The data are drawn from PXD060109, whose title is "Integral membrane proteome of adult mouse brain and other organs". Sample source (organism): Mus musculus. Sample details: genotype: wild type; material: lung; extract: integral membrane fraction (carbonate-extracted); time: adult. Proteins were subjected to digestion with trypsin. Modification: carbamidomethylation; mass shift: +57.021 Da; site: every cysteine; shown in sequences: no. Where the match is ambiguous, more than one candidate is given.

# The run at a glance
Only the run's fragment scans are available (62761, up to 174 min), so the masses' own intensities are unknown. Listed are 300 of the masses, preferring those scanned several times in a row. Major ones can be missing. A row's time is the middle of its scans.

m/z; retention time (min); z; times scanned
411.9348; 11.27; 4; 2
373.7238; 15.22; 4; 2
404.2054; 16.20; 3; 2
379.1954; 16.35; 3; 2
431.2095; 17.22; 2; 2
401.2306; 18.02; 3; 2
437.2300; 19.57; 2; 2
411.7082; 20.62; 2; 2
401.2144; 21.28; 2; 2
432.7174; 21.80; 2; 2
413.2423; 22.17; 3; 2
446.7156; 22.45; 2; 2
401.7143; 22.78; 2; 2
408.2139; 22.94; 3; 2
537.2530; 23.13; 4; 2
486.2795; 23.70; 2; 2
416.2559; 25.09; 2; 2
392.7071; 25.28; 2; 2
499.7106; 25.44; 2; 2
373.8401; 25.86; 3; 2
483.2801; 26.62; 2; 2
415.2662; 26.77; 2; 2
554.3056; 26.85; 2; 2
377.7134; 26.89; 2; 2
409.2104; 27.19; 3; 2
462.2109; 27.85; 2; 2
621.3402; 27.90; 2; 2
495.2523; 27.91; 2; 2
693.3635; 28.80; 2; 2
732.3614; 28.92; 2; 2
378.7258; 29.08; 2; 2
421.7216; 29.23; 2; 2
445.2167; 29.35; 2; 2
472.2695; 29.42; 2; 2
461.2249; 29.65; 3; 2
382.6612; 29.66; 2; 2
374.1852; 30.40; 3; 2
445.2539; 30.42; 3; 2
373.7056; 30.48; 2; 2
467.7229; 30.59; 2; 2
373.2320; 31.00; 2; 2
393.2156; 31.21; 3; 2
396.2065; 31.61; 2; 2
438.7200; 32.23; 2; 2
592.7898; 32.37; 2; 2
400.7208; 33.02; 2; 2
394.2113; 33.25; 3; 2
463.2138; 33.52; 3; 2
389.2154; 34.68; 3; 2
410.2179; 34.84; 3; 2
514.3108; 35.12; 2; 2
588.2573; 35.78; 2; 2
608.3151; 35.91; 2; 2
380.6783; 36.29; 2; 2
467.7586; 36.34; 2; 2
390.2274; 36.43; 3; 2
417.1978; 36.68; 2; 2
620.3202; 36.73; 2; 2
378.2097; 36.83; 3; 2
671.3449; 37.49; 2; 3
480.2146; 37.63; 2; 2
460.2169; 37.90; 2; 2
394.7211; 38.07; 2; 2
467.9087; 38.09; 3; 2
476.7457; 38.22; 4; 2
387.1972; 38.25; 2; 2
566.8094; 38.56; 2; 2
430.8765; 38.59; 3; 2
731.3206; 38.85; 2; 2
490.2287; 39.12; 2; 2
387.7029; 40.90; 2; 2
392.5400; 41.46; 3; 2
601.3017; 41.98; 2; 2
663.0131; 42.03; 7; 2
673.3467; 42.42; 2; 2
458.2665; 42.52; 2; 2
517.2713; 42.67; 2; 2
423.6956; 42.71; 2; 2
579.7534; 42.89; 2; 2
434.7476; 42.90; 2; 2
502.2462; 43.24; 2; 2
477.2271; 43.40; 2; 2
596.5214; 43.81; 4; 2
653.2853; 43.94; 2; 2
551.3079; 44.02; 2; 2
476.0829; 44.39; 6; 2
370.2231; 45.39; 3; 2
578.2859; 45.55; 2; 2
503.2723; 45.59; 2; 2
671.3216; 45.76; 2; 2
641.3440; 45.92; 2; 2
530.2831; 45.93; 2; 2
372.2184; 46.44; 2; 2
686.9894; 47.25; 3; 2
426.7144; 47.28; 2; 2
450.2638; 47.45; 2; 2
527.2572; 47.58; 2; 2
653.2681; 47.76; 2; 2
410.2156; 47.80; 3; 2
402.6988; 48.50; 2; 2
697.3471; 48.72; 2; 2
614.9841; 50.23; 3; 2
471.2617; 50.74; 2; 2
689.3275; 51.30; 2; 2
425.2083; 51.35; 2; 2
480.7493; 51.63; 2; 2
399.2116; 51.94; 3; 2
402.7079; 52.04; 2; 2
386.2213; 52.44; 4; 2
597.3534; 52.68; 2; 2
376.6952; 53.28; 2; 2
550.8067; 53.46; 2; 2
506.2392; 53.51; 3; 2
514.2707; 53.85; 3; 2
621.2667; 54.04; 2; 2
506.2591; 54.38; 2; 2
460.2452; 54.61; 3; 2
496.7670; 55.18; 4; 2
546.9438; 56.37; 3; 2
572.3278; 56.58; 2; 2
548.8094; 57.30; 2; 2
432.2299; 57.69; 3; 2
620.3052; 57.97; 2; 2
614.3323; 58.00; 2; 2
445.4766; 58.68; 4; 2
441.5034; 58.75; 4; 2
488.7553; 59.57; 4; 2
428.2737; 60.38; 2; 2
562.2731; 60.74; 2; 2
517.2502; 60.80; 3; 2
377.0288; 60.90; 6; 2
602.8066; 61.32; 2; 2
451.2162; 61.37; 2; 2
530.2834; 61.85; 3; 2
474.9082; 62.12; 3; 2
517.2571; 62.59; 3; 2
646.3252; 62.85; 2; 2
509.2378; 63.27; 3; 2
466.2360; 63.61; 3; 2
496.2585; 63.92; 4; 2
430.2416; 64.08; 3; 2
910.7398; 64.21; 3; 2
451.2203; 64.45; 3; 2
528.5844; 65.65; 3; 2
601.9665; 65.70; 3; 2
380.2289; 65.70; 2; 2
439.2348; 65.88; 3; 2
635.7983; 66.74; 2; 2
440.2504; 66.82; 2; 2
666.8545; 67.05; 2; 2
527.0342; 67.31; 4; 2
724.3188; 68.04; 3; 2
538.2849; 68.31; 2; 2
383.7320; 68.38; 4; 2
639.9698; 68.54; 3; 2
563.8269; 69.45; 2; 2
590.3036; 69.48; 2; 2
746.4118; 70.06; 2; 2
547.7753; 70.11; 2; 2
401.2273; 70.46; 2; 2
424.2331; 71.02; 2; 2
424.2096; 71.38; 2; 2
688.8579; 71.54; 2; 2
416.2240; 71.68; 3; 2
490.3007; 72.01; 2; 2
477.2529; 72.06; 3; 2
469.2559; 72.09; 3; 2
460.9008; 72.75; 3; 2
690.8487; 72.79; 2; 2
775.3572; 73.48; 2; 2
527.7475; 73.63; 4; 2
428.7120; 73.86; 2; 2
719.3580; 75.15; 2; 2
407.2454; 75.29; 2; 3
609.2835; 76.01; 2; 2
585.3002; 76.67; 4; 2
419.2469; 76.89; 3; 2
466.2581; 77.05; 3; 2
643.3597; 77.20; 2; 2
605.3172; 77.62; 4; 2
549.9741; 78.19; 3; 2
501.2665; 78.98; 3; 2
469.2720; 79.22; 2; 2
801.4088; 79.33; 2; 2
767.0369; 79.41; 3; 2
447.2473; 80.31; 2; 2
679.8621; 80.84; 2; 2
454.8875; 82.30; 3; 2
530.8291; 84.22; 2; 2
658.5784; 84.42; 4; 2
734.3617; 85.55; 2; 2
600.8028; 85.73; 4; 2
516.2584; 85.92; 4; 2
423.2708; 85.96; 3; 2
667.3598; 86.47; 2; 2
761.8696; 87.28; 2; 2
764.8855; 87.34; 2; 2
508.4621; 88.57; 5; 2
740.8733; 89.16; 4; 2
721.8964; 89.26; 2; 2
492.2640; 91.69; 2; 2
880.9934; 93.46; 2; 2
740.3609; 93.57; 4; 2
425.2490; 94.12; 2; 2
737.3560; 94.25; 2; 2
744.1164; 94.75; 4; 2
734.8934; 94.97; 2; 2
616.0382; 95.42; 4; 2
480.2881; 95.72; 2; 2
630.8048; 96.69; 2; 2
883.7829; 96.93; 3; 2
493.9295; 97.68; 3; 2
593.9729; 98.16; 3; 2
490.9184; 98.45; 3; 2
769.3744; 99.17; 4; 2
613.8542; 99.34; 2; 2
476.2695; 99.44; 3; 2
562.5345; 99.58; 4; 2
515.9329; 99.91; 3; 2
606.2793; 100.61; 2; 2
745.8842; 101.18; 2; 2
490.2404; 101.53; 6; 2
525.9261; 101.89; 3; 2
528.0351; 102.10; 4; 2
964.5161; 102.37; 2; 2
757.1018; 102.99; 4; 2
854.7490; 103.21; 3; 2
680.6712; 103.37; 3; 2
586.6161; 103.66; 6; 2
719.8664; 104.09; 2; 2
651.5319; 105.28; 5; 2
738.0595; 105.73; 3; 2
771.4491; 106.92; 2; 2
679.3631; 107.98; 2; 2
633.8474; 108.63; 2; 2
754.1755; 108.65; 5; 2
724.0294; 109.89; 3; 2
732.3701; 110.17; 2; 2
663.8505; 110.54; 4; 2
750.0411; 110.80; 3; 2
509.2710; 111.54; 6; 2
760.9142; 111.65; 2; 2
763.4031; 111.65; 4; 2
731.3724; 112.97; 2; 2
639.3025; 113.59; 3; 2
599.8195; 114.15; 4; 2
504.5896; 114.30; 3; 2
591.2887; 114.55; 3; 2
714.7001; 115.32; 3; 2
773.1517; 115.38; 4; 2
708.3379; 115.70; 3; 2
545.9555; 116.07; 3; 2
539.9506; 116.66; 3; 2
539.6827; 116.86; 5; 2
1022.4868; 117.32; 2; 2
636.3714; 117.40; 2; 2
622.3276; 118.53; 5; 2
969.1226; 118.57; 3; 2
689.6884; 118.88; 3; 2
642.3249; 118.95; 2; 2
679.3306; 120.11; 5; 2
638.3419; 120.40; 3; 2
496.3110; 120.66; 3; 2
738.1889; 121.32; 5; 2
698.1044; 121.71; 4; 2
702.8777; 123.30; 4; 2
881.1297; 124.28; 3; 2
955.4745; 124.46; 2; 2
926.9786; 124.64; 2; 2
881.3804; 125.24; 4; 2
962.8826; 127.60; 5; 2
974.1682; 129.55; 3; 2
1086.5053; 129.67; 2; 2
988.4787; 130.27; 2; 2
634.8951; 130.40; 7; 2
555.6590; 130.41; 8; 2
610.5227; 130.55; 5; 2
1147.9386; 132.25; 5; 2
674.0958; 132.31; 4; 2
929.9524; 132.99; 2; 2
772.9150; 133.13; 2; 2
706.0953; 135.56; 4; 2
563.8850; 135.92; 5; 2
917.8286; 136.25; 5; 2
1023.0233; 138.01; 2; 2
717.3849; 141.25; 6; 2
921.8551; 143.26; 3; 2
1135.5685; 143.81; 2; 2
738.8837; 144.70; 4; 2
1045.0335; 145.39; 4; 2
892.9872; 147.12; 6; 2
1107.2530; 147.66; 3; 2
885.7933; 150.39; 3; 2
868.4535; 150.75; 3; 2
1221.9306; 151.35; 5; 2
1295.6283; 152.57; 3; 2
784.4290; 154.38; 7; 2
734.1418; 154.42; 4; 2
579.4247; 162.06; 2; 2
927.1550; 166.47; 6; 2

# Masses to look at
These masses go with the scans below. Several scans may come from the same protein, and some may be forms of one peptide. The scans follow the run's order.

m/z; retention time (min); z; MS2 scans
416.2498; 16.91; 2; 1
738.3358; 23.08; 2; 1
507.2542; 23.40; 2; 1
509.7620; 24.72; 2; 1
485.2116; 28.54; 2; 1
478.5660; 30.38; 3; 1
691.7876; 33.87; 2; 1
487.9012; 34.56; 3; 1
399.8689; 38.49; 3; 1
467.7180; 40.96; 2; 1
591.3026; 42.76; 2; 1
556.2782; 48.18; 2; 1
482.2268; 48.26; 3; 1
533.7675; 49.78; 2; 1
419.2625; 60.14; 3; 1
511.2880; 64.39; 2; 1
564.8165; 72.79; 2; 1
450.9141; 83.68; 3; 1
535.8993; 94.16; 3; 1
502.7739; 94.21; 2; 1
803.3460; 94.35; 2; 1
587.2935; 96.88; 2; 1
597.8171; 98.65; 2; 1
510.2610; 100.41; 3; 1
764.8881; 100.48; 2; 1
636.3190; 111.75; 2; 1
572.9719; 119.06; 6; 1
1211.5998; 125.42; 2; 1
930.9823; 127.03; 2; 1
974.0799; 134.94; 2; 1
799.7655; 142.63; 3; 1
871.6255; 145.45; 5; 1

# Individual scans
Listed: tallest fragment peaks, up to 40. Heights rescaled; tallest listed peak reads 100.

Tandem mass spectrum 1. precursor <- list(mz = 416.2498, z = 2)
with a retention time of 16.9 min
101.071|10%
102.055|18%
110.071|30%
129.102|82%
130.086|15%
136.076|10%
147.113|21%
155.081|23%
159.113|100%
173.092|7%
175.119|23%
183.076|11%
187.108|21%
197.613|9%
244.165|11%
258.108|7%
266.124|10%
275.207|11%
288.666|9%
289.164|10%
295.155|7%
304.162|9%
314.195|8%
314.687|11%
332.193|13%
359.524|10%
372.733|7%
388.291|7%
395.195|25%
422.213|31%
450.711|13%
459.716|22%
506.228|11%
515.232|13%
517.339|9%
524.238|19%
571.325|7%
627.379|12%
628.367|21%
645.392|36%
Proposed peptide: SVQEIKK
Probability correct: 0.99
From: ADP-ribosylation factor-like protein 15 (Arl15, Q8BGR6)
Annotated peaks:
imm Q	101.071
imm E	102.055
y1-H2O	129.102
y1-NH3	130.086
y1	147.113
a2	159.113
b2	187.108
y2	275.207
y5-H2O++	314.195
y5-NH3++	314.687
y6++	372.733
y3	388.291
y5-H2O	627.379
y5-NH3	628.367
y5	645.392

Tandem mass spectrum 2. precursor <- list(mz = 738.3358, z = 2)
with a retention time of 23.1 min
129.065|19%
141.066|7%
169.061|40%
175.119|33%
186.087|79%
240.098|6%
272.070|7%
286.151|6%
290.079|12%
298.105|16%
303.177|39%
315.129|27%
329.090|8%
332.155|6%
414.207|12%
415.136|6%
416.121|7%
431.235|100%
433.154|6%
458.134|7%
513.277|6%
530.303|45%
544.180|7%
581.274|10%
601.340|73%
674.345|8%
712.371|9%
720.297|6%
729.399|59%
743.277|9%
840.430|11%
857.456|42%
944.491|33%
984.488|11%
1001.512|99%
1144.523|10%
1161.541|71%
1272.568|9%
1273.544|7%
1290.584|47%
Proposed peptide: GQECGSQQAVQQR
Probability correct: 0.99
From: Paladin (Pald1, P70261)
Annotated peaks:
b2-NH3	169.061
y1	175.119
b2	186.087
int. EC-H2O	272.070
y2-NH3	286.151
int. EC	290.079
b3-NH3	298.105
y2	303.177
b3	315.129
y3-NH3	414.207
y3	431.235
b4-NH3	458.134
y4-NH3	513.277
y4	530.303
y10++	581.274
y5	601.340
y6-NH3	712.371
y6	729.399
y7-NH3	840.430
y7	857.456
y8	944.491
y9-NH3	984.488
y9	1001.512
y10-NH3	1144.523
y10	1161.541
y11-H2O	1272.568
y11	1290.584

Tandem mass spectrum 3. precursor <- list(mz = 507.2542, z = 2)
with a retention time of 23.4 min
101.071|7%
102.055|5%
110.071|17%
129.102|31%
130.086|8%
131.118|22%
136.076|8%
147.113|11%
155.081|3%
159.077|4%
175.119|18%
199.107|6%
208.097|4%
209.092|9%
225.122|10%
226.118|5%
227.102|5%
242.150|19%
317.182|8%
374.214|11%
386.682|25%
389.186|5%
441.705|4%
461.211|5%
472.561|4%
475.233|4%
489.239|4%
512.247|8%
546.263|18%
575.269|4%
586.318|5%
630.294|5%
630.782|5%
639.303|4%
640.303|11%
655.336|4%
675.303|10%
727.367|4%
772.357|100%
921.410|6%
Proposed peptide: IQPEGDAQR
Probability correct: 0.99
From: Complex I assembly factor TIMMDC1, mitochondrial (Timmdc1, Q8BUY5)
Annotated peaks:
imm Q	101.071
imm E	102.055
y1	175.119
int. PE-CO	199.107
int. PE-H2O	209.092
b2-NH3	225.122
int. QP	226.118
int. PE	227.102
b2	242.150
y3	374.214
y7++	386.682
y8-H2O++	441.705
y4	489.239
y5	546.263
y6	675.303
y7	772.357

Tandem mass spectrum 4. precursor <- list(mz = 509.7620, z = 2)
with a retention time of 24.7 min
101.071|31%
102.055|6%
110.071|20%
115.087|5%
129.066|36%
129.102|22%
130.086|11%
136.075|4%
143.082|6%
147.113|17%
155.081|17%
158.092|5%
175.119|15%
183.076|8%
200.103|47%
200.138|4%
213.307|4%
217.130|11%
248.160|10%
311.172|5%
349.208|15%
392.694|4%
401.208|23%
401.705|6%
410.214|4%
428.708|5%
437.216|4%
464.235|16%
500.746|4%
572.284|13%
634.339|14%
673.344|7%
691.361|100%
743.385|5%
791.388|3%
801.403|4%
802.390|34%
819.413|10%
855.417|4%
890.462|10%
Proposed peptide: GAAQGGLDTTK
Probability correct: 0.99
From: Perilipin-4 (Plin4, O88492)
Annotated peaks:
a2	101.071
int. AA-CO	115.087
b2	129.066
y1-H2O	129.102
y1-NH3	130.086
int. AA	143.082
y1	147.113
b3	200.103
y2	248.160
y3	349.208
y8-H2O++	401.208
y8-NH3++	401.705
y8++	410.214
y9-NH3++	437.216
y4	464.235
y6	634.339
y7-H2O	673.344
y7	691.361
y8-H2O	801.403
y8-NH3	802.390
y8	819.413
y9	890.462

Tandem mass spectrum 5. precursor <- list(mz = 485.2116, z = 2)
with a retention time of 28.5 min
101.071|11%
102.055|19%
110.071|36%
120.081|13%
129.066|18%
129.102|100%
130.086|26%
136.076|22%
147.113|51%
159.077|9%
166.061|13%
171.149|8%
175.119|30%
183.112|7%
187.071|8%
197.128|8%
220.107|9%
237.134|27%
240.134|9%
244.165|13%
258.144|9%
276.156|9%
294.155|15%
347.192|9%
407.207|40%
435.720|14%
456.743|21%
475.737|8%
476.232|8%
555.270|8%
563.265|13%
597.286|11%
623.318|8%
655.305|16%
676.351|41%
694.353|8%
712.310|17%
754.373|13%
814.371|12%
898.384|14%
Proposed peptide: AGEDSSFEK
Probability correct: 0.99
From: V-set and transmembrane domain-containing protein 4 (Vstm4, T1NXB5)
Annotated peaks:
a2	101.071
imm E	102.055
imm F	120.081
b2	129.066
y1-H2O	129.102
y1-NH3	130.086
y1	147.113
y2-H2O	258.144
y2	276.156
y5	597.286
y6	712.310
y8	898.384

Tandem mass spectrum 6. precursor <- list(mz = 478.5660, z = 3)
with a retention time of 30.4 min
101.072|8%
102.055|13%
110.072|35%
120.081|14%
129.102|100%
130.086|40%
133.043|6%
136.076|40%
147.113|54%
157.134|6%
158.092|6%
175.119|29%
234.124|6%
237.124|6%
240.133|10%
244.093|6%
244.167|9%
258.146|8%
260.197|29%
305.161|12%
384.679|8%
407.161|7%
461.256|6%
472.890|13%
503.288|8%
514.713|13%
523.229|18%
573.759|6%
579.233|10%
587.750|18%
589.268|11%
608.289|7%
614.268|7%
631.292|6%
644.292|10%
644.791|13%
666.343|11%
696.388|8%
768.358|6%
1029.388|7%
Proposed peptide: KQCVDHYNEIK
Probability correct: 0.99
From: NADH dehydrogenase [ubiquinone] 1 alpha subcomplex subunit 10, mitochondrial (Ndufa10, Q99LC3)
Annotated peaks:
imm Q	101.072
imm E	102.055
imm H	110.072
b2-H2O++	120.081
y1-H2O	129.102
y1-NH3	130.086
imm C(cam)	133.043
imm Y	136.076
y1	147.113
b2-NH3	240.133
int. NE	244.093
y2	260.197
b6++	384.679
precursor-NH3+++	472.890
b8-NH3++	514.713
b8++	523.229
b9-NH3++	579.233
b9++	587.750
y9++	589.268
b5	631.292
b10++	644.292
y10-NH3++	644.791
y5	666.343

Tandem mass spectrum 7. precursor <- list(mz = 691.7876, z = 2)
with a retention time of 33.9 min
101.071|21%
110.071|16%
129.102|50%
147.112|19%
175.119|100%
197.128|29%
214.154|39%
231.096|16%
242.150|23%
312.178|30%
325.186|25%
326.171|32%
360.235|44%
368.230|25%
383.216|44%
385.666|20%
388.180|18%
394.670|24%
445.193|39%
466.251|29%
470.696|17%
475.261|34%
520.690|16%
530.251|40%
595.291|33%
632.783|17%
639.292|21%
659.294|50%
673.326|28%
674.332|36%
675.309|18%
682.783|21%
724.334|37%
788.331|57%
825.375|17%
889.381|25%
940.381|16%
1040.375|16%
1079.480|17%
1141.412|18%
Proposed peptide: unassigned

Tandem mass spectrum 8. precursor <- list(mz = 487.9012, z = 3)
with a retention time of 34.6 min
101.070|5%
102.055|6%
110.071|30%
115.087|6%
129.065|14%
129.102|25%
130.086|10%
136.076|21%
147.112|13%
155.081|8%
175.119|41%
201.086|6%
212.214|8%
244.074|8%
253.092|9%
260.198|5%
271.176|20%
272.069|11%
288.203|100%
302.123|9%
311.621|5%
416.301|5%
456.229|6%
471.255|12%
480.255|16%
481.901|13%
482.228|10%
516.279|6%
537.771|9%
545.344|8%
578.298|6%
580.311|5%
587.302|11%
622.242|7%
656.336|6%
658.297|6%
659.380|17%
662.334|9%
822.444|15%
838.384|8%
Proposed peptide: QCVDHYNEIKR
Probability correct: 0.98
From: NADH dehydrogenase [ubiquinone] 1 alpha subcomplex subunit 10, mitochondrial (Ndufa10, Q99LC3)
Annotated peaks:
a1	101.070
imm E	102.055
imm H	110.071
imm Y	136.076
y1	175.119
int. DH	253.092
b2-NH3	272.069
b5-H2O++	311.621
y3	416.301
y7-H2O++	471.255
y7++	480.255
precursor-H2O+++	481.901
precursor-NH3+++	482.228
y8++	537.771
y4	545.344
y9-H2O++	578.298
y9++	587.302
b5-H2O	622.242
y5	659.380
y6	822.444

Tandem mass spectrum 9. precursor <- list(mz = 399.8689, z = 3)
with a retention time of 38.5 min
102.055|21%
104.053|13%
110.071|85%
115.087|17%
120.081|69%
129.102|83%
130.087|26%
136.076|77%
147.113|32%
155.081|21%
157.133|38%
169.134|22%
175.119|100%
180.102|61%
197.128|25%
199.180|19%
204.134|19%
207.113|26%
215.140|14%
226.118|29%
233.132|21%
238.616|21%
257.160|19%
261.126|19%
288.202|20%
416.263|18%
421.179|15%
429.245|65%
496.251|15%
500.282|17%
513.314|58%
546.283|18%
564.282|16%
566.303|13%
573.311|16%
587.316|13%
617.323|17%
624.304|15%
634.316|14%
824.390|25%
Proposed peptide: IM[Oxidation]LEEHPQGK
Probability correct: 0.99
From: Intercellular adhesion molecule 2 (Icam2, P35330)
Annotated peaks:
imm E	102.055
imm M	104.053
imm H	110.071
y1-H2O	129.102
y1-NH3	130.087
y1	147.113
b2-CH4SO	197.128
y2	204.134
a2	233.132
b2	261.126
y4	429.245
y5	566.303
y7	824.390

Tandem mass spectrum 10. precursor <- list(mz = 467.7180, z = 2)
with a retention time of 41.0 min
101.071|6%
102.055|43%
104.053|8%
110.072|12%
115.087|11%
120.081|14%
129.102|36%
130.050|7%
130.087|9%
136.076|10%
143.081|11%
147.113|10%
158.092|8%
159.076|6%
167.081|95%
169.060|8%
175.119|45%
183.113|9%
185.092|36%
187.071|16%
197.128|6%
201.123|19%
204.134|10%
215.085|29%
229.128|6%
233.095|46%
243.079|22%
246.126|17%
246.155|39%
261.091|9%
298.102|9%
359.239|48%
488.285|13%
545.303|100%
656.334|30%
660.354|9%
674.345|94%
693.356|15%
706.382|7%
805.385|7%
Proposed peptide: EMEGELAR
Probability correct: 0.99
From: Laminin subunit gamma-2 (Lamc2, G5E874)
Annotated peaks:
a1	102.055
imm M	104.053
y1-NH3	158.092
int. EG-CO	159.076
int. EG-H2O	169.060
y1	175.119
int. EG	187.071
y2-NH3	229.128
a2	233.095
b2-H2O	243.079
y2	246.155
b2	261.091
y3	359.239
y4	488.285
y5	545.303
y6-H2O	656.334
y6	674.345
y7	805.385

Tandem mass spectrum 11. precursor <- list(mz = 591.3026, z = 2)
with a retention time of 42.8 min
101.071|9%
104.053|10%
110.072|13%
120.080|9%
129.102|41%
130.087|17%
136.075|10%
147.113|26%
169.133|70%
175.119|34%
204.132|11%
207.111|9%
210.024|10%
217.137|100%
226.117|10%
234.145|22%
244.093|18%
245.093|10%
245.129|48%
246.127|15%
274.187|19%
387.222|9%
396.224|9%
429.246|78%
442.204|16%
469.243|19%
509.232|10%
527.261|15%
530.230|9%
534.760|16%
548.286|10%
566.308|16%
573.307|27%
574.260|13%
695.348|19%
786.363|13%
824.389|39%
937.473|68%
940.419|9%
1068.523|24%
Relative to scan 9, this peptide measures about 15.99 Da lighter. Recurring here: scan 9's y1, y2, y4, y5 and y7. Moved by the same mass: scan 9's b2 to 245.129.
Proposed peptide: IMLEEHPQGK
Probability correct: 0.99
From: Intercellular adhesion molecule 2 (Icam2, P35330)
Annotated peaks:
imm Q	101.071
imm M	104.053
imm H	110.072
y1-H2O	129.102
y1-NH3	130.087
y1	147.113
y2	204.132
a2	217.137
int. PQ	226.117
b2	245.129
y4	429.246
y8++	469.243
int. LEEH	509.232
y9++	534.760
y5	566.308
y6	695.348
y7	824.389
y8	937.473
y9	1068.523

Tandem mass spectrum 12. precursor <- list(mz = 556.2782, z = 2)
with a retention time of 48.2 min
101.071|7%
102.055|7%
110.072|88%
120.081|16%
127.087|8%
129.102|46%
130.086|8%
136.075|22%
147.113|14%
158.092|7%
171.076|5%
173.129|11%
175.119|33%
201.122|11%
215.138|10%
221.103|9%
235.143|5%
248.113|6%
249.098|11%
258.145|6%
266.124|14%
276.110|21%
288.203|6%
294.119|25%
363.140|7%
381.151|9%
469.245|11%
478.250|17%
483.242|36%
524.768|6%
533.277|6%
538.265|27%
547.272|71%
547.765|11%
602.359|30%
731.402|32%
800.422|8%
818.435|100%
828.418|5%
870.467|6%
Proposed peptide: [Formyl]-QHSESLNIR
Probability correct: 0.90
From: Intercellular adhesion molecule 2 (Icam2, P35330)
Annotated peaks:
imm Q	101.071
imm E	102.055
imm H	110.072
y1-NH3	158.092
int. SL-CO	173.129
y1	175.119
int. SL	201.122
a2	266.124
b2-H2O	276.110
y2	288.203
b2	294.119
b3-H2O	363.140
b3	381.151
y8-H2O++	469.245
y8++	478.250
precursor-H2O++	547.272
precursor-NH3++	547.765
y5	602.359
y6	731.402
y7-H2O	800.422
y7	818.435

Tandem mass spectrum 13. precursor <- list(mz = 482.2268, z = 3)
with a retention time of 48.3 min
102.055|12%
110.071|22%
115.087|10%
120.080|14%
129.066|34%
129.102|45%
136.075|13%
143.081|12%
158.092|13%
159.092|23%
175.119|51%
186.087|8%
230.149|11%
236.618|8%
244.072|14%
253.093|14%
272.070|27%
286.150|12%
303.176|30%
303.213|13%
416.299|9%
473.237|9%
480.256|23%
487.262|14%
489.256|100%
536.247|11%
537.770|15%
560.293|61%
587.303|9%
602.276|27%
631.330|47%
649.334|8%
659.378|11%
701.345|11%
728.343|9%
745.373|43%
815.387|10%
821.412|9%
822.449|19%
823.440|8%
Relative to scan 8, this peptide measures about 17.02 Da lighter. Recurring here: scan 8's y1, y3, y5, y6, y7++, y8++ and y9++.
Proposed peptide: [Gln->pyro-Glu]-QCVDHYNEIKR
Probability correct: 0.99
From: NADH dehydrogenase [ubiquinone] 1 alpha subcomplex subunit 10, mitochondrial (Ndufa10, Q99LC3)
Annotated peaks:
imm E	102.055
imm H	110.071
imm Y	136.075
y1-NH3	158.092
y1	175.119
a2	244.072
b2	272.070
y2	303.213
y3	416.299
y7++	480.256
y8++	537.770
y9++	587.303
y5	659.378
y6	822.449

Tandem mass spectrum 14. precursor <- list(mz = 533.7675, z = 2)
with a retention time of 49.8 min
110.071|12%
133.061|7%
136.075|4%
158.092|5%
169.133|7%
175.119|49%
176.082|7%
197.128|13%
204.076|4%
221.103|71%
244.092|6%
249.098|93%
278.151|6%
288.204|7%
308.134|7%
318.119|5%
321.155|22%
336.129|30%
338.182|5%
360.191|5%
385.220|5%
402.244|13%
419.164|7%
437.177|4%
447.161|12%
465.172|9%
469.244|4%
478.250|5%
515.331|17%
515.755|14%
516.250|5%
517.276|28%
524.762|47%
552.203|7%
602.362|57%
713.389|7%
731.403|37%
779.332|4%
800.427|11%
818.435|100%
Compared with scan 12, this peptide measures about 45.02 Da lighter. The peaks in common include scan 12's y1, y2, y5, y6, y7 and y8++. Moved by the same mass: scan 12's b2 to 249.098, b3 to 336.129.
Proposed peptide: [Gln->pyro-Glu]-QHSESLNIR
Probability correct: 0.99
From: Intercellular adhesion molecule 2 (Icam2, P35330)
Annotated peaks:
imm H	110.071
y1-NH3	158.092
y1	175.119
a2	221.103
b2	249.098
y2	288.204
a3	308.134
b3-H2O	318.119
b3	336.129
y3-NH3	385.220
y3	402.244
a4	437.177
b4-H2O	447.161
b4	465.172
y8-H2O++	469.244
y8++	478.250
y4	515.331
precursor-H2O++	524.762
b5	552.203
y5	602.362
y6-H2O	713.389
y6	731.403
b7	779.332
y7-H2O	800.427
y7	818.435

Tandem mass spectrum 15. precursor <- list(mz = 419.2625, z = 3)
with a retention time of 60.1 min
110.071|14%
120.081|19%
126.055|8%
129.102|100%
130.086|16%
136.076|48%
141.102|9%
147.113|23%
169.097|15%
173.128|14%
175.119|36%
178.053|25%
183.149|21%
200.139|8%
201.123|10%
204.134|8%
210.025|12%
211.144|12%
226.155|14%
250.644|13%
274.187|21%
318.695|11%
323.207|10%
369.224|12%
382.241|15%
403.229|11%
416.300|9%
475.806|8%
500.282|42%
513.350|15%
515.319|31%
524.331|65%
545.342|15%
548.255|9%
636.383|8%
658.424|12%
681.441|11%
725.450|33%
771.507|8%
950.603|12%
Proposed peptide: LKNELLEIKR
Probability correct: 0.90
From: Synaptotagmin-like protein 4 (Sytl4, Q9R0Q1)
Annotated peaks:
y1	175.119
y3-NH3++	200.139
y3	416.300
y4	545.342
y5	658.424
y6	771.507

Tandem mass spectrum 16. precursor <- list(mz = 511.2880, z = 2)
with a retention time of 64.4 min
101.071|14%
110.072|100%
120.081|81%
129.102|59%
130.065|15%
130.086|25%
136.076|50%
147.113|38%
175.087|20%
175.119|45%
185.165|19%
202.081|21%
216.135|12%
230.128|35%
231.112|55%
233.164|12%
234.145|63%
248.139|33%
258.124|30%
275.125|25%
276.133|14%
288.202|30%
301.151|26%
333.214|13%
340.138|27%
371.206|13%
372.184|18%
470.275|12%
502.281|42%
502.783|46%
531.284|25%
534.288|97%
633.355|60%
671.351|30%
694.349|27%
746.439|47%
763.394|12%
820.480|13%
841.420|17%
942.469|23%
Proposed peptide: QFLVSNVSK
Probability correct: 0.99
From: Intercellular adhesion molecule 2 (Icam2, P35330)
Annotated peaks:
a1	101.071
imm F	120.081
y1-H2O	129.102
y1-NH3	130.086
y1	147.113
int. SN	202.081
y2-H2O	216.135
y2	234.145
a2	248.139
b2-H2O	258.124
b2	276.133
int. VSN	301.151
y3	333.214
b3-H2O	371.206
b4-H2O	470.275
precursor-H2O++	502.281
precursor-H2O++ isotope	502.783
y5	534.288
y6	633.355
b6-H2O	671.351
y7	746.439

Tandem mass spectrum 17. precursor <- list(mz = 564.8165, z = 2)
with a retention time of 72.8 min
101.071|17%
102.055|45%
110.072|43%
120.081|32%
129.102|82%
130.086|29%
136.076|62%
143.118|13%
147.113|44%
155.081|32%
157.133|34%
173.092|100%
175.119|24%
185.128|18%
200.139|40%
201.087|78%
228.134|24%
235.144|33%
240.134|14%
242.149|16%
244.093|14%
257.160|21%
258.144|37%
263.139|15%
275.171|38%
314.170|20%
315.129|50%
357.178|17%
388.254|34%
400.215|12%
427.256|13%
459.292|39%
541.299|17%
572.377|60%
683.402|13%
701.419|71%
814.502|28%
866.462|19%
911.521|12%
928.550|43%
Proposed peptide: AENLELAIQK
Probability correct: 0.99
From: Paladin (Pald1, P70261)
Annotated peaks:
imm Q	101.071
imm E	102.055
y1-H2O	129.102
y1-NH3	130.086
y1	147.113
int. LA-CO	157.133
a2	173.092
int. LA	185.128
int. NL-CO	200.139
b2	201.087
int. NL	228.134
int. IQ	242.149
int. EN	244.093
y2-H2O	257.160
y2-NH3	258.144
y2	275.171
int. ELA	314.170
b3	315.129
int. ENL	357.178
y3	388.254
int. LELA	427.256
y4	459.292
y5	572.377
y6-H2O	683.402
y6	701.419
y7	814.502
y8-NH3	911.521
y8	928.550

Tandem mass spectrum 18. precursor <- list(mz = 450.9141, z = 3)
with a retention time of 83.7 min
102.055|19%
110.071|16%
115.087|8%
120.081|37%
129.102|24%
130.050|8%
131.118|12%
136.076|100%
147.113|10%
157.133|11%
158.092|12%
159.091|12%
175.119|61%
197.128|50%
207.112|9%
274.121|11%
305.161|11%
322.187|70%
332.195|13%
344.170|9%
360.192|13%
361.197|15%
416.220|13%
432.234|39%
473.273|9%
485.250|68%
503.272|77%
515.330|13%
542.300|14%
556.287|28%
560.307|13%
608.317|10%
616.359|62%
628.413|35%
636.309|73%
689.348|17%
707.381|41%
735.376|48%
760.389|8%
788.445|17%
Proposed peptide: RTGTYGVLAAWR
Probability correct: 0.99
From: Intercellular adhesion molecule 2 (Icam2, P35330)
Annotated peaks:
imm Y	136.076
b3++	158.092
imm W	159.091
y1	175.119
y2-NH3	344.170
y2	361.197
y3	432.234
y4	503.272
a6	608.317
y5	616.359
b6	636.309
a7	707.381
b7	735.376

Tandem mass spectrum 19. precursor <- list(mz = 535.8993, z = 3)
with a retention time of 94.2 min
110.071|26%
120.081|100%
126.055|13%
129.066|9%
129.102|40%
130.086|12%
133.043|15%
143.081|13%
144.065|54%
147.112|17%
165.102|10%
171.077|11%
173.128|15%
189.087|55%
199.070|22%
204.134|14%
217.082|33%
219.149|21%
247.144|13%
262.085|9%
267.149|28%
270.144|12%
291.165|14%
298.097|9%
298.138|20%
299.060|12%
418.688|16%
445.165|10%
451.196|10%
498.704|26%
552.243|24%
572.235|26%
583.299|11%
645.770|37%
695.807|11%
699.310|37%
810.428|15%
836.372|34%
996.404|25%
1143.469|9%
Proposed peptide: DTVFFCHFTCSGK
Probability correct: 0.99
From: Intercellular adhesion molecule 2 (Icam2, P35330)
Annotated peaks:
imm H	110.071
imm F	120.081
y1-H2O	129.102
y1-NH3	130.086
imm C(cam)	133.043
y1	147.112
a2	189.087
b2-H2O	199.070
y2	204.134
b2	217.082
int. VF-CO	219.149
int. VF	247.144
int. TC	262.085
y3	291.165
int. CH	298.097
b3-H2O	298.138
y7++	418.688
int. FCH	445.165
y4	451.196
y8++	498.704
y5	552.243
y9++	572.235
y10++	645.770
y6	699.310
y7	836.372
y8	996.404
y9	1143.469

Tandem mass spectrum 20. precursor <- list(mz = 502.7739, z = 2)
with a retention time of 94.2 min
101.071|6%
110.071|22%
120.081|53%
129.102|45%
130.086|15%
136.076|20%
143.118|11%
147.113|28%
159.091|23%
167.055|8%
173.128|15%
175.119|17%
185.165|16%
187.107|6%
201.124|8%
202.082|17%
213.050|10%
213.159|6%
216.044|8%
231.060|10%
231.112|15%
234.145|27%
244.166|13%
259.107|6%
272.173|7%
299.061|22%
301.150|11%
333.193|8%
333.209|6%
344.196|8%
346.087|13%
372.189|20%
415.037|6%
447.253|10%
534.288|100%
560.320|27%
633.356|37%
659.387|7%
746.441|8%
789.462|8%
Relative to scan 16, this peptide measures about 17.03 Da lighter. The peaks in common include scan 16's y1, y2, y3, y5, y6 and y7. Moved by the same mass: scan 16's b2 to 259.107.
Proposed peptide: [Gln->pyro-Glu]-QFLVSNVSK
Probability correct: 0.99
From: Intercellular adhesion molecule 2 (Icam2, P35330)
Annotated peaks:
imm Q	101.071
imm F	120.081
y1-H2O	129.102
y1-NH3	130.086
y1	147.113
int. LV-CO	185.165
int. VS	187.107
int. SN	202.082
int. LV	213.159
a2	231.112
y2	234.145
b2	259.107
int. VSN	301.150
y3	333.209
a3	344.196
b3	372.189
y4	447.253
y5	534.288
y6	633.356
y7	746.441

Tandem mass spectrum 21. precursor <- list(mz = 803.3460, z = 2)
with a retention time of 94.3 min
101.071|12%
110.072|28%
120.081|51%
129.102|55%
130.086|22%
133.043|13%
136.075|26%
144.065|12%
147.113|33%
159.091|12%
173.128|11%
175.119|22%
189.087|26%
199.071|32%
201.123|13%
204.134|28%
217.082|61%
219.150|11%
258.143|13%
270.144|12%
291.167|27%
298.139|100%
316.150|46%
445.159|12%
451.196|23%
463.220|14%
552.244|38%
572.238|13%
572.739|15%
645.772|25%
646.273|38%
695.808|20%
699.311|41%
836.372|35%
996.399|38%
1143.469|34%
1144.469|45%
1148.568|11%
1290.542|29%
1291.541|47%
Same neutral mass as scan 19, in a different charge state and at about the same time. Recurring here: that scan's y4, y5, y6, y7, y8, y9, y9++ and y10++.
Proposed peptide: DTVFFCHFTCSGK
Probability correct: 0.99
From: Intercellular adhesion molecule 2 (Icam2, P35330)
Annotated peaks:
imm H	110.072
imm F	120.081
y1-H2O	129.102
y1-NH3	130.086
imm C(cam)	133.043
y1	147.113
int. TV-CO	173.128
a2	189.087
b2-H2O	199.071
int. TV	201.123
y2	204.134
b2	217.082
y3	291.167
b3-H2O	298.139
b3	316.150
y4	451.196
b4	463.220
y5	552.244
y9++	572.238
y9++ isotope	572.739
y10++	645.772
y10++ isotope	646.273
y6	699.311
y7	836.372
y8	996.399
y9	1143.469
y9 isotope	1144.469
y10	1290.542

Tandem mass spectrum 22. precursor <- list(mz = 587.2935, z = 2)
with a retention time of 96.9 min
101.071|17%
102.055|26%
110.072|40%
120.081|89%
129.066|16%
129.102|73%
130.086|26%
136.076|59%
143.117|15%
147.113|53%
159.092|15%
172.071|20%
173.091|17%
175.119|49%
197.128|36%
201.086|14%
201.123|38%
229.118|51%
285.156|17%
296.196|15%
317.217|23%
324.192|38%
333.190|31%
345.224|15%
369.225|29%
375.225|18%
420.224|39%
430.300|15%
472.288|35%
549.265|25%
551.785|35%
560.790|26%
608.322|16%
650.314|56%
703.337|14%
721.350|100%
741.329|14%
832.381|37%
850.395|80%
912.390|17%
Proposed peptide: [Gln->pyro-Glu]-QIVEATESWK
Probability correct: 0.99
From: Intercellular adhesion molecule 2 (Icam2, P35330)
Annotated peaks:
imm Q	101.071
imm E	102.055
y1-H2O	129.102
y1-NH3	130.086
y1	147.113
imm W	159.092
int. AT	173.091
a2	197.128
int. EA	201.086
int. VE-CO	201.123
int. VE	229.118
a3	296.196
b3	324.192
y2	333.190
y3	420.224
y4	549.265
y5	650.314
y6-H2O	703.337
y6	721.350
y7-H2O	832.381
y7	850.395

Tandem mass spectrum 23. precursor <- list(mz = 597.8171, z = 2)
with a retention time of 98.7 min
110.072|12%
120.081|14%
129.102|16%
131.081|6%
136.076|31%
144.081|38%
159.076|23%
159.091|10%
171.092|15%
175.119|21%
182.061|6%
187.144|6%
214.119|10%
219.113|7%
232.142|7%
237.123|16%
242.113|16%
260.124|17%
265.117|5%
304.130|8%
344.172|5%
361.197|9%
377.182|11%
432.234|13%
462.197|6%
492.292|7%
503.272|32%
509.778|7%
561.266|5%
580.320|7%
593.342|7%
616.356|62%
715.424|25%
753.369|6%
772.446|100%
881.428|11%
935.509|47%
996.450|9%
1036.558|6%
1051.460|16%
Against scan 18, the neutral mass is about 156.10 Da lighter. The peaks in common include that scan's y1, y2, y3, y4 and y5.
Proposed peptide: TGTYGVLAAWR
Probability correct: 0.99
From: Intercellular adhesion molecule 2 (Icam2, P35330)
Annotated peaks:
a2	131.081
imm Y	136.076
b2	159.076
imm W	159.091
y1	175.119
int. TY-CO	237.123
b3-H2O	242.113
b3	260.124
int. TY	265.117
y2-NH3	344.172
y2	361.197
y3	432.234
b5-H2O	462.197
y4	503.272
y9-H2O++	509.778
b6-H2O	561.266
y5	616.356
y6	715.424
y7	772.446
y8	935.509
y9	1036.558

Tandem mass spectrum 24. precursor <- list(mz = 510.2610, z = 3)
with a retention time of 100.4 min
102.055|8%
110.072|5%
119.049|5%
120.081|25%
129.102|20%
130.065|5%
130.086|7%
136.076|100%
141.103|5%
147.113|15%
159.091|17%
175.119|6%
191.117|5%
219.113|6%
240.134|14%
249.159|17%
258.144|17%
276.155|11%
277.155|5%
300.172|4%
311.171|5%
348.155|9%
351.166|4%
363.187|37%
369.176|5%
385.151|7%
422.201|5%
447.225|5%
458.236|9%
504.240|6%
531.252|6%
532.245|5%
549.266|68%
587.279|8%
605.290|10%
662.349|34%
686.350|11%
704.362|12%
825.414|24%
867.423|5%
Proposed peptide: EKAFEVYIWSEK
Probability correct: 0.99
From: Intercellular adhesion molecule 2 (Icam2, P35330)
Annotated peaks:
a1	102.055
imm F	120.081
y1-H2O	129.102
y1-NH3	130.086
imm Y	136.076
y1	147.113
imm W	159.091
int. AF-CO	191.117
int. AF	219.113
b2-H2O	240.134
int. YI-CO	249.159
b2	258.144
y2	276.155
int. YI	277.155
int. IW	300.172
b3-H2O	311.171
int. AFE	348.155
y3	363.187
int. AFEV	447.225
b4-H2O	458.236
y4-H2O	531.252
y4-NH3	532.245
y4	549.266
b5-H2O	587.279
b5	605.290
y5	662.349
b6-H2O	686.350
b6	704.362
y6	825.414
b7	867.423

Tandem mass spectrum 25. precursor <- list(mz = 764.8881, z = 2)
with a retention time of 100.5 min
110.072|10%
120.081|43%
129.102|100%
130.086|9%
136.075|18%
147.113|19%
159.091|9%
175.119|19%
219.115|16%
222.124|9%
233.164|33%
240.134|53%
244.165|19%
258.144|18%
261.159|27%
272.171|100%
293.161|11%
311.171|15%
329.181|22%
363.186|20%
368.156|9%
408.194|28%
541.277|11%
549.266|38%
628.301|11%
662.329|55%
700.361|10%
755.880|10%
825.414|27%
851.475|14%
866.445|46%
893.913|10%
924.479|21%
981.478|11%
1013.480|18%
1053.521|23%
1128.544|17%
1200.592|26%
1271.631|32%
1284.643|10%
The same neutral mass as scan 24, at another charge and at about the same time. The peaks in common include scan 24's b2, y1, y3, y4 and y6.
Proposed peptide: EKAFEVYIWSEK
Probability correct: 0.99
From: Intercellular adhesion molecule 2 (Icam2, P35330)
Annotated peaks:
imm F	120.081
y1-H2O	129.102
y1-NH3	130.086
imm Y	136.075
y1	147.113
imm W	159.091
int. AF	219.115
b2-H2O	240.134
b2	258.144
b3-H2O	311.171
b3	329.181
y3	363.186
y4	549.266
y11++	700.361
precursor-H2O++	755.880
y6	825.414
y7	924.479
y8	1053.521
y9	1200.592
y10	1271.631

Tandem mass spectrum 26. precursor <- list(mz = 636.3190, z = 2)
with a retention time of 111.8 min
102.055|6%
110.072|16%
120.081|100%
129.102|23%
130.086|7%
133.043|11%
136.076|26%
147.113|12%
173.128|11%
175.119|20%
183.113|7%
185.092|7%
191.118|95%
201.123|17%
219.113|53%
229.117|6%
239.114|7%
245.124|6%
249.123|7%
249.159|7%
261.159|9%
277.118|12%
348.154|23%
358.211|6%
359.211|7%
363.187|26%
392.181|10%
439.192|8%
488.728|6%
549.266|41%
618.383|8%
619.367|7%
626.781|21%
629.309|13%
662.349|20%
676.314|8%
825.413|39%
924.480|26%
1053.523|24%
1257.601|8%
Compared with scan 24, this peptide measures about 257.14 Da lighter. Recurring here: scan 24's y1, y3, y4, y5 and y6. Moved by the same mass: that scan's b5 to 348.154 (b3 here).
Proposed peptide: AFEVYIWSEK
Probability correct: 0.99
From: Intercellular adhesion molecule 2 (Icam2, P35330)
Annotated peaks:
imm E	102.055
imm F	120.081
y1-H2O	129.102
y1-NH3	130.086
imm Y	136.076
y1	147.113
a2	191.118
int. EV-CO	201.123
b2	219.113
int. EV	229.117
int. FE-CO	249.123
int. FE	277.118
b3	348.154
y3	363.187
int. EVY	392.181
y4	549.266
y5	662.349
y6	825.413
y7	924.480
y8	1053.523

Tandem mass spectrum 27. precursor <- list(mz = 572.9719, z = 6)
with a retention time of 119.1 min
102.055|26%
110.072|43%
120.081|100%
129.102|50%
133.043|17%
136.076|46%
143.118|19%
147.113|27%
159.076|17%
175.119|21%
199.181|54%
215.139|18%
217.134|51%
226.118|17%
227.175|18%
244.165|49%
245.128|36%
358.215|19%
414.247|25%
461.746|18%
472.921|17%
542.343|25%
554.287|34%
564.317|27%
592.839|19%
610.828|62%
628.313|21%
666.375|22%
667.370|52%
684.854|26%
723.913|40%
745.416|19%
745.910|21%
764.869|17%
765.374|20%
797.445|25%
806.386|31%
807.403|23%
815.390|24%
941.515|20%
Proposed peptide: NELHSALQHPQLCTLPFLILANHQDKPAAR
Probability correct: 0.99
From: ADP-ribosylation factor-like protein 15 (Arl15, Q8BGR6)
Annotated peaks:
imm E	102.055
imm H	110.072
imm F	120.081
imm C(cam)	133.043
int. SA	159.076
y1	175.119
int. LI-CO	199.181
int. TL	215.139
int. PF-CO	217.134
int. PQ	226.118
int. LI	227.175
int. PF	245.128
int. LPF	358.215
y4	414.247
y8++	461.746
y5	542.343
y10++	554.287
y15+++	564.317
y11++	610.828
b11++	628.313
y12++	667.370
b12++	684.854
y13++	723.913
b13++	764.869
b13++ isotope	765.374
y14++	797.445
b14-H2O++	806.386
b14++	815.390

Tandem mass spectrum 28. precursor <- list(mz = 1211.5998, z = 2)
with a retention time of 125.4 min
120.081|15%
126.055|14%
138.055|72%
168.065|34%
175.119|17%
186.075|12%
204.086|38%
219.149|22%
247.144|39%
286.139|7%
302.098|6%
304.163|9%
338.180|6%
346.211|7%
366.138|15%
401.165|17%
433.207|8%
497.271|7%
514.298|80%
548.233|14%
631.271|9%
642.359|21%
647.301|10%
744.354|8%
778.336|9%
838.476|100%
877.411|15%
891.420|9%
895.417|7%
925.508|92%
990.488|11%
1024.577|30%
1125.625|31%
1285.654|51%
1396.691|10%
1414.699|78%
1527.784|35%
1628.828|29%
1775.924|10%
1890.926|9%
Proposed peptide: VFVGEDFTIECTVSPVQPLER
Probability correct: 0.99
From: Intercellular adhesion molecule 2 (Icam2, P35330)
Annotated peaks:
imm F	120.081
y1	175.119
a2	219.149
b2	247.144
int. VGE	286.139
int. GED	302.098
y2	304.163
b3	346.211
int. VGED	401.165
int. FVGE	433.207
y4-NH3	497.271
y4	514.298
y5	642.359
b6	647.301
y7	838.476
b8-H2O	877.411
b8	895.417
y8	925.508
b9-H2O	990.488
y9	1024.577
y10	1125.625
y11	1285.654
y12-H2O	1396.691
y12	1414.699
y13	1527.784
y14	1628.828
y16	1890.926

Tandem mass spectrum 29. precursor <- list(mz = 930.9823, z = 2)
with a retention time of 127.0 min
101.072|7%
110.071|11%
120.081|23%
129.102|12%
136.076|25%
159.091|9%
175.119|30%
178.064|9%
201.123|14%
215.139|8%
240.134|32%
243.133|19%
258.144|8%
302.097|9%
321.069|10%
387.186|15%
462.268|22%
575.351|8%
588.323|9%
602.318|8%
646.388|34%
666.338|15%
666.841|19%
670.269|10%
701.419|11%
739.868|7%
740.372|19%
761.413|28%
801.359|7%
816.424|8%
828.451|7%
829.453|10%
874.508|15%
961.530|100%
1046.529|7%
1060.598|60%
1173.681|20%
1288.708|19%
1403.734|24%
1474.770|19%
Proposed peptide: GSLEADDLVSLDALSTVR
Probability correct: 0.99
From: Paladin (Pald1, P70261)
Annotated peaks:
y1	175.119
int. SL	201.123
int. LE-CO	215.139
b3-H2O	240.134
int. LE	243.133
b3	258.144
int. ADD	302.097
b4	387.186
y4	462.268
y5	575.351
y6	646.388
b7-H2O	670.269
y7	761.413
b8	801.359
y9	961.530
y10	1060.598
y11	1173.681
y12	1288.708
y13	1403.734
y14	1474.770

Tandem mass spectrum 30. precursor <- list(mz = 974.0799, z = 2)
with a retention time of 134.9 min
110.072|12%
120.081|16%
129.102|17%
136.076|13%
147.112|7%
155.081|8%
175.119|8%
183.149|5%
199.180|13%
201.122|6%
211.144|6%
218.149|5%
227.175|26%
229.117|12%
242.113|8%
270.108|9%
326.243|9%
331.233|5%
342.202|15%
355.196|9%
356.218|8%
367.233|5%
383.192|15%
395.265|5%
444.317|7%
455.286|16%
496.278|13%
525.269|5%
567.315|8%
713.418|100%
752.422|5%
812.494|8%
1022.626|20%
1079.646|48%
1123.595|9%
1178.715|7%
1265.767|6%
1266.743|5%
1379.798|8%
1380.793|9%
Proposed peptide: LLVELNSVGPLVPGDLIAK
Probability correct: 0.99
From: Paladin (Pald1, P70261)
Annotated peaks:
y1-H2O	129.102
y1	147.112
int. GP	155.081
int. PL-CO	183.149
a2	199.180
y2-NH3	201.122
int. PL	211.144
y2	218.149
b2	227.175
int. VE	229.117
int. PGD	270.108
b3	326.243
y3	331.233
int. LVE	342.202
int. VGPL	367.233
int. PGDL	383.192
y4	444.317
b4	455.286
int. PGDLI	496.278
int. PGDLIA	567.315
y7	713.418
b7-NH3	752.422
y8	812.494
y10	1022.626
y11	1079.646
y12	1178.715
y14	1379.798
y14 isotope	1380.793

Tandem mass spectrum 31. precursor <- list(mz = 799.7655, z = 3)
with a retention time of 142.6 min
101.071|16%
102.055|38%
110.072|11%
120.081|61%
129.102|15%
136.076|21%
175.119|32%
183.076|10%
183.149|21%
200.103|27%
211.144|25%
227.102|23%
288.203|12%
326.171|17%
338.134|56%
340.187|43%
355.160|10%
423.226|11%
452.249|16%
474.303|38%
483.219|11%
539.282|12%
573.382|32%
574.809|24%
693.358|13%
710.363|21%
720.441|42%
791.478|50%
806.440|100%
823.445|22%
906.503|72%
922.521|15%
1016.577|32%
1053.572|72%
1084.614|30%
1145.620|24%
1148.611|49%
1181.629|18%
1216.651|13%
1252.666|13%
Proposed peptide: LPLPEQGAPLEAQFDAFVSVLR
Probability correct: 0.99
From: a variant or close relative of Paladin (Pald1, P70261)
Annotated peaks:
imm Q	101.071
imm E	102.055
imm F	120.081
y1	175.119
a2	183.149
int. AQ	200.103
b2	211.144
int. PE	227.102
y2	288.203
int. LPE	340.187
int. PEQ	355.160
y4	474.303
int. PEQGA	483.219
int. PLEAQ	539.282
y6	720.441
y7	791.478
b8	806.440
y8	906.503
b10	1016.577
y9	1053.572
b11	1145.620
y10	1181.629
b12	1216.651
y11	1252.666

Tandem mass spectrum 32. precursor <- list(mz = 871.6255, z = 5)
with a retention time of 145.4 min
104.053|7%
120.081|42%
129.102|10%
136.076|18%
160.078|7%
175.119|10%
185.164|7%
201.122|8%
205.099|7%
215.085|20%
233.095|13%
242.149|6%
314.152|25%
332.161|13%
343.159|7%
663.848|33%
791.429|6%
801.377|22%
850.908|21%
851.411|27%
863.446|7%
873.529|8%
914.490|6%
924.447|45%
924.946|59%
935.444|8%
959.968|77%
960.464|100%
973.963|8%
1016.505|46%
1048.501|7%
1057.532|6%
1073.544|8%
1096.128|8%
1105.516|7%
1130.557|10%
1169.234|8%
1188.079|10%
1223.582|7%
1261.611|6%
Proposed peptide: MTVLQNYFEQNRDEVLDNLLAFVCDIRPEIHENYR
Probability correct: 0.90
From: V-type proton ATPase subunit G 1 (Atp6v1g1, Q9CR51)
Annotated peaks:
imm M	104.053
imm F	120.081
imm Y	136.076
y1	175.119
int. TV	201.122
a2	205.099
b2-H2O	215.085
b2	233.095
int. LQ	242.149
b3-H2O	314.152
b3	332.161
int. LDN	343.159
y10++	663.848
y12++	801.377
y13++	850.908
y13++ isotope	851.411
y14++	924.447
y14++ isotope	924.946
y15++	959.968
y7	960.464
y16++	1016.505
b17++	1048.501
b18++	1105.516

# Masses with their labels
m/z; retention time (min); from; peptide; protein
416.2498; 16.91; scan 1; SVQEIKK; Arl15
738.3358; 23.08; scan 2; GQECGSQQAVQQR; Pald1
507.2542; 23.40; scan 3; IQPEGDAQR; Timmdc1
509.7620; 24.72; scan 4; GAAQGGLDTTK; Plin4
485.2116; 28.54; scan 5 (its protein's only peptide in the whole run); AGEDSSFEK; Vstm4 (rests on one peptide)
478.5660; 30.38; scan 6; KQCVDHYNEIK; Ndufa10
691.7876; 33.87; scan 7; unassigned; -
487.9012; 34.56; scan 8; QCVDHYNEIKR; Ndufa10
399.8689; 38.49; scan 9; IM[Oxidation]LEEHPQGK; Icam2
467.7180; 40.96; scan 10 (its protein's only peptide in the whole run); EMEGELAR; Lamc2 (rests on one peptide)
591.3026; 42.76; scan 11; IMLEEHPQGK; Icam2
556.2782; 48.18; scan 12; [Formyl]-QHSESLNIR; Icam2
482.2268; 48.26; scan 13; [Gln->pyro-Glu]-QCVDHYNEIKR; Ndufa10
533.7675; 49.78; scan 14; [Gln->pyro-Glu]-QHSESLNIR; Icam2
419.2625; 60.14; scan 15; LKNELLEIKR; Sytl4
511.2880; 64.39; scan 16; QFLVSNVSK; Icam2
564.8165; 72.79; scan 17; AENLELAIQK; Pald1
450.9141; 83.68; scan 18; RTGTYGVLAAWR; Icam2
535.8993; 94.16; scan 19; DTVFFCHFTCSGK; Icam2
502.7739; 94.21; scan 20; [Gln->pyro-Glu]-QFLVSNVSK; Icam2
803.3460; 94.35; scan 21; DTVFFCHFTCSGK; Icam2
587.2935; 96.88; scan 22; [Gln->pyro-Glu]-QIVEATESWK; Icam2
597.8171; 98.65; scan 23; TGTYGVLAAWR; Icam2
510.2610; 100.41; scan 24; EKAFEVYIWSEK; Icam2
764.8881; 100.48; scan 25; EKAFEVYIWSEK; Icam2
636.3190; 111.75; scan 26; AFEVYIWSEK; Icam2
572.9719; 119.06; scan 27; NELHSALQHPQLCTLPFLILANHQDKPAAR; Arl15
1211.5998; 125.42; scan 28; VFVGEDFTIECTVSPVQPLER; Icam2
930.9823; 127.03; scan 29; GSLEADDLVSLDALSTVR; Pald1
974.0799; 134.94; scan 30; LLVELNSVGPLVPGDLIAK; Pald1
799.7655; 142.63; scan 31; LPLPEQGAPLEAQFDAFVSVLR; a variant or close relative of Pald1
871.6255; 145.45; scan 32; MTVLQNYFEQNRDEVLDNLLAFVCDIRPEIHENYR; Atp6v1g1

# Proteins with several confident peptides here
- Scans 1 and 27: 2 peptides of ADP-ribosylation factor-like protein 15 (Arl15, Q8BGR6). These scans cover residues 121-157 of its 204 residues.
- Scans 2, 17, 29, 30 and 31: 5 peptides of Paladin (Pald1, P70261) or of its close relatives.
- Scans 6, 8 and 13: 2 peptides of NADH dehydrogenase [ubiquinone] 1 alpha subcomplex subunit 10, mitochondrial (Ndufa10, Q99LC3). These scans cover residues 181-192 of its 355 residues.
- Scans 9, 11, 12, 14, 16, 18, 19, 20, 21, 22, 23, 24, 25, 26 and 28: 10 peptides of Intercellular adhesion molecule 2 (Icam2, P35330). These scans cover residues 22-43, 65-74, 77-107, 124-144 and 255-266 of its 277 residues.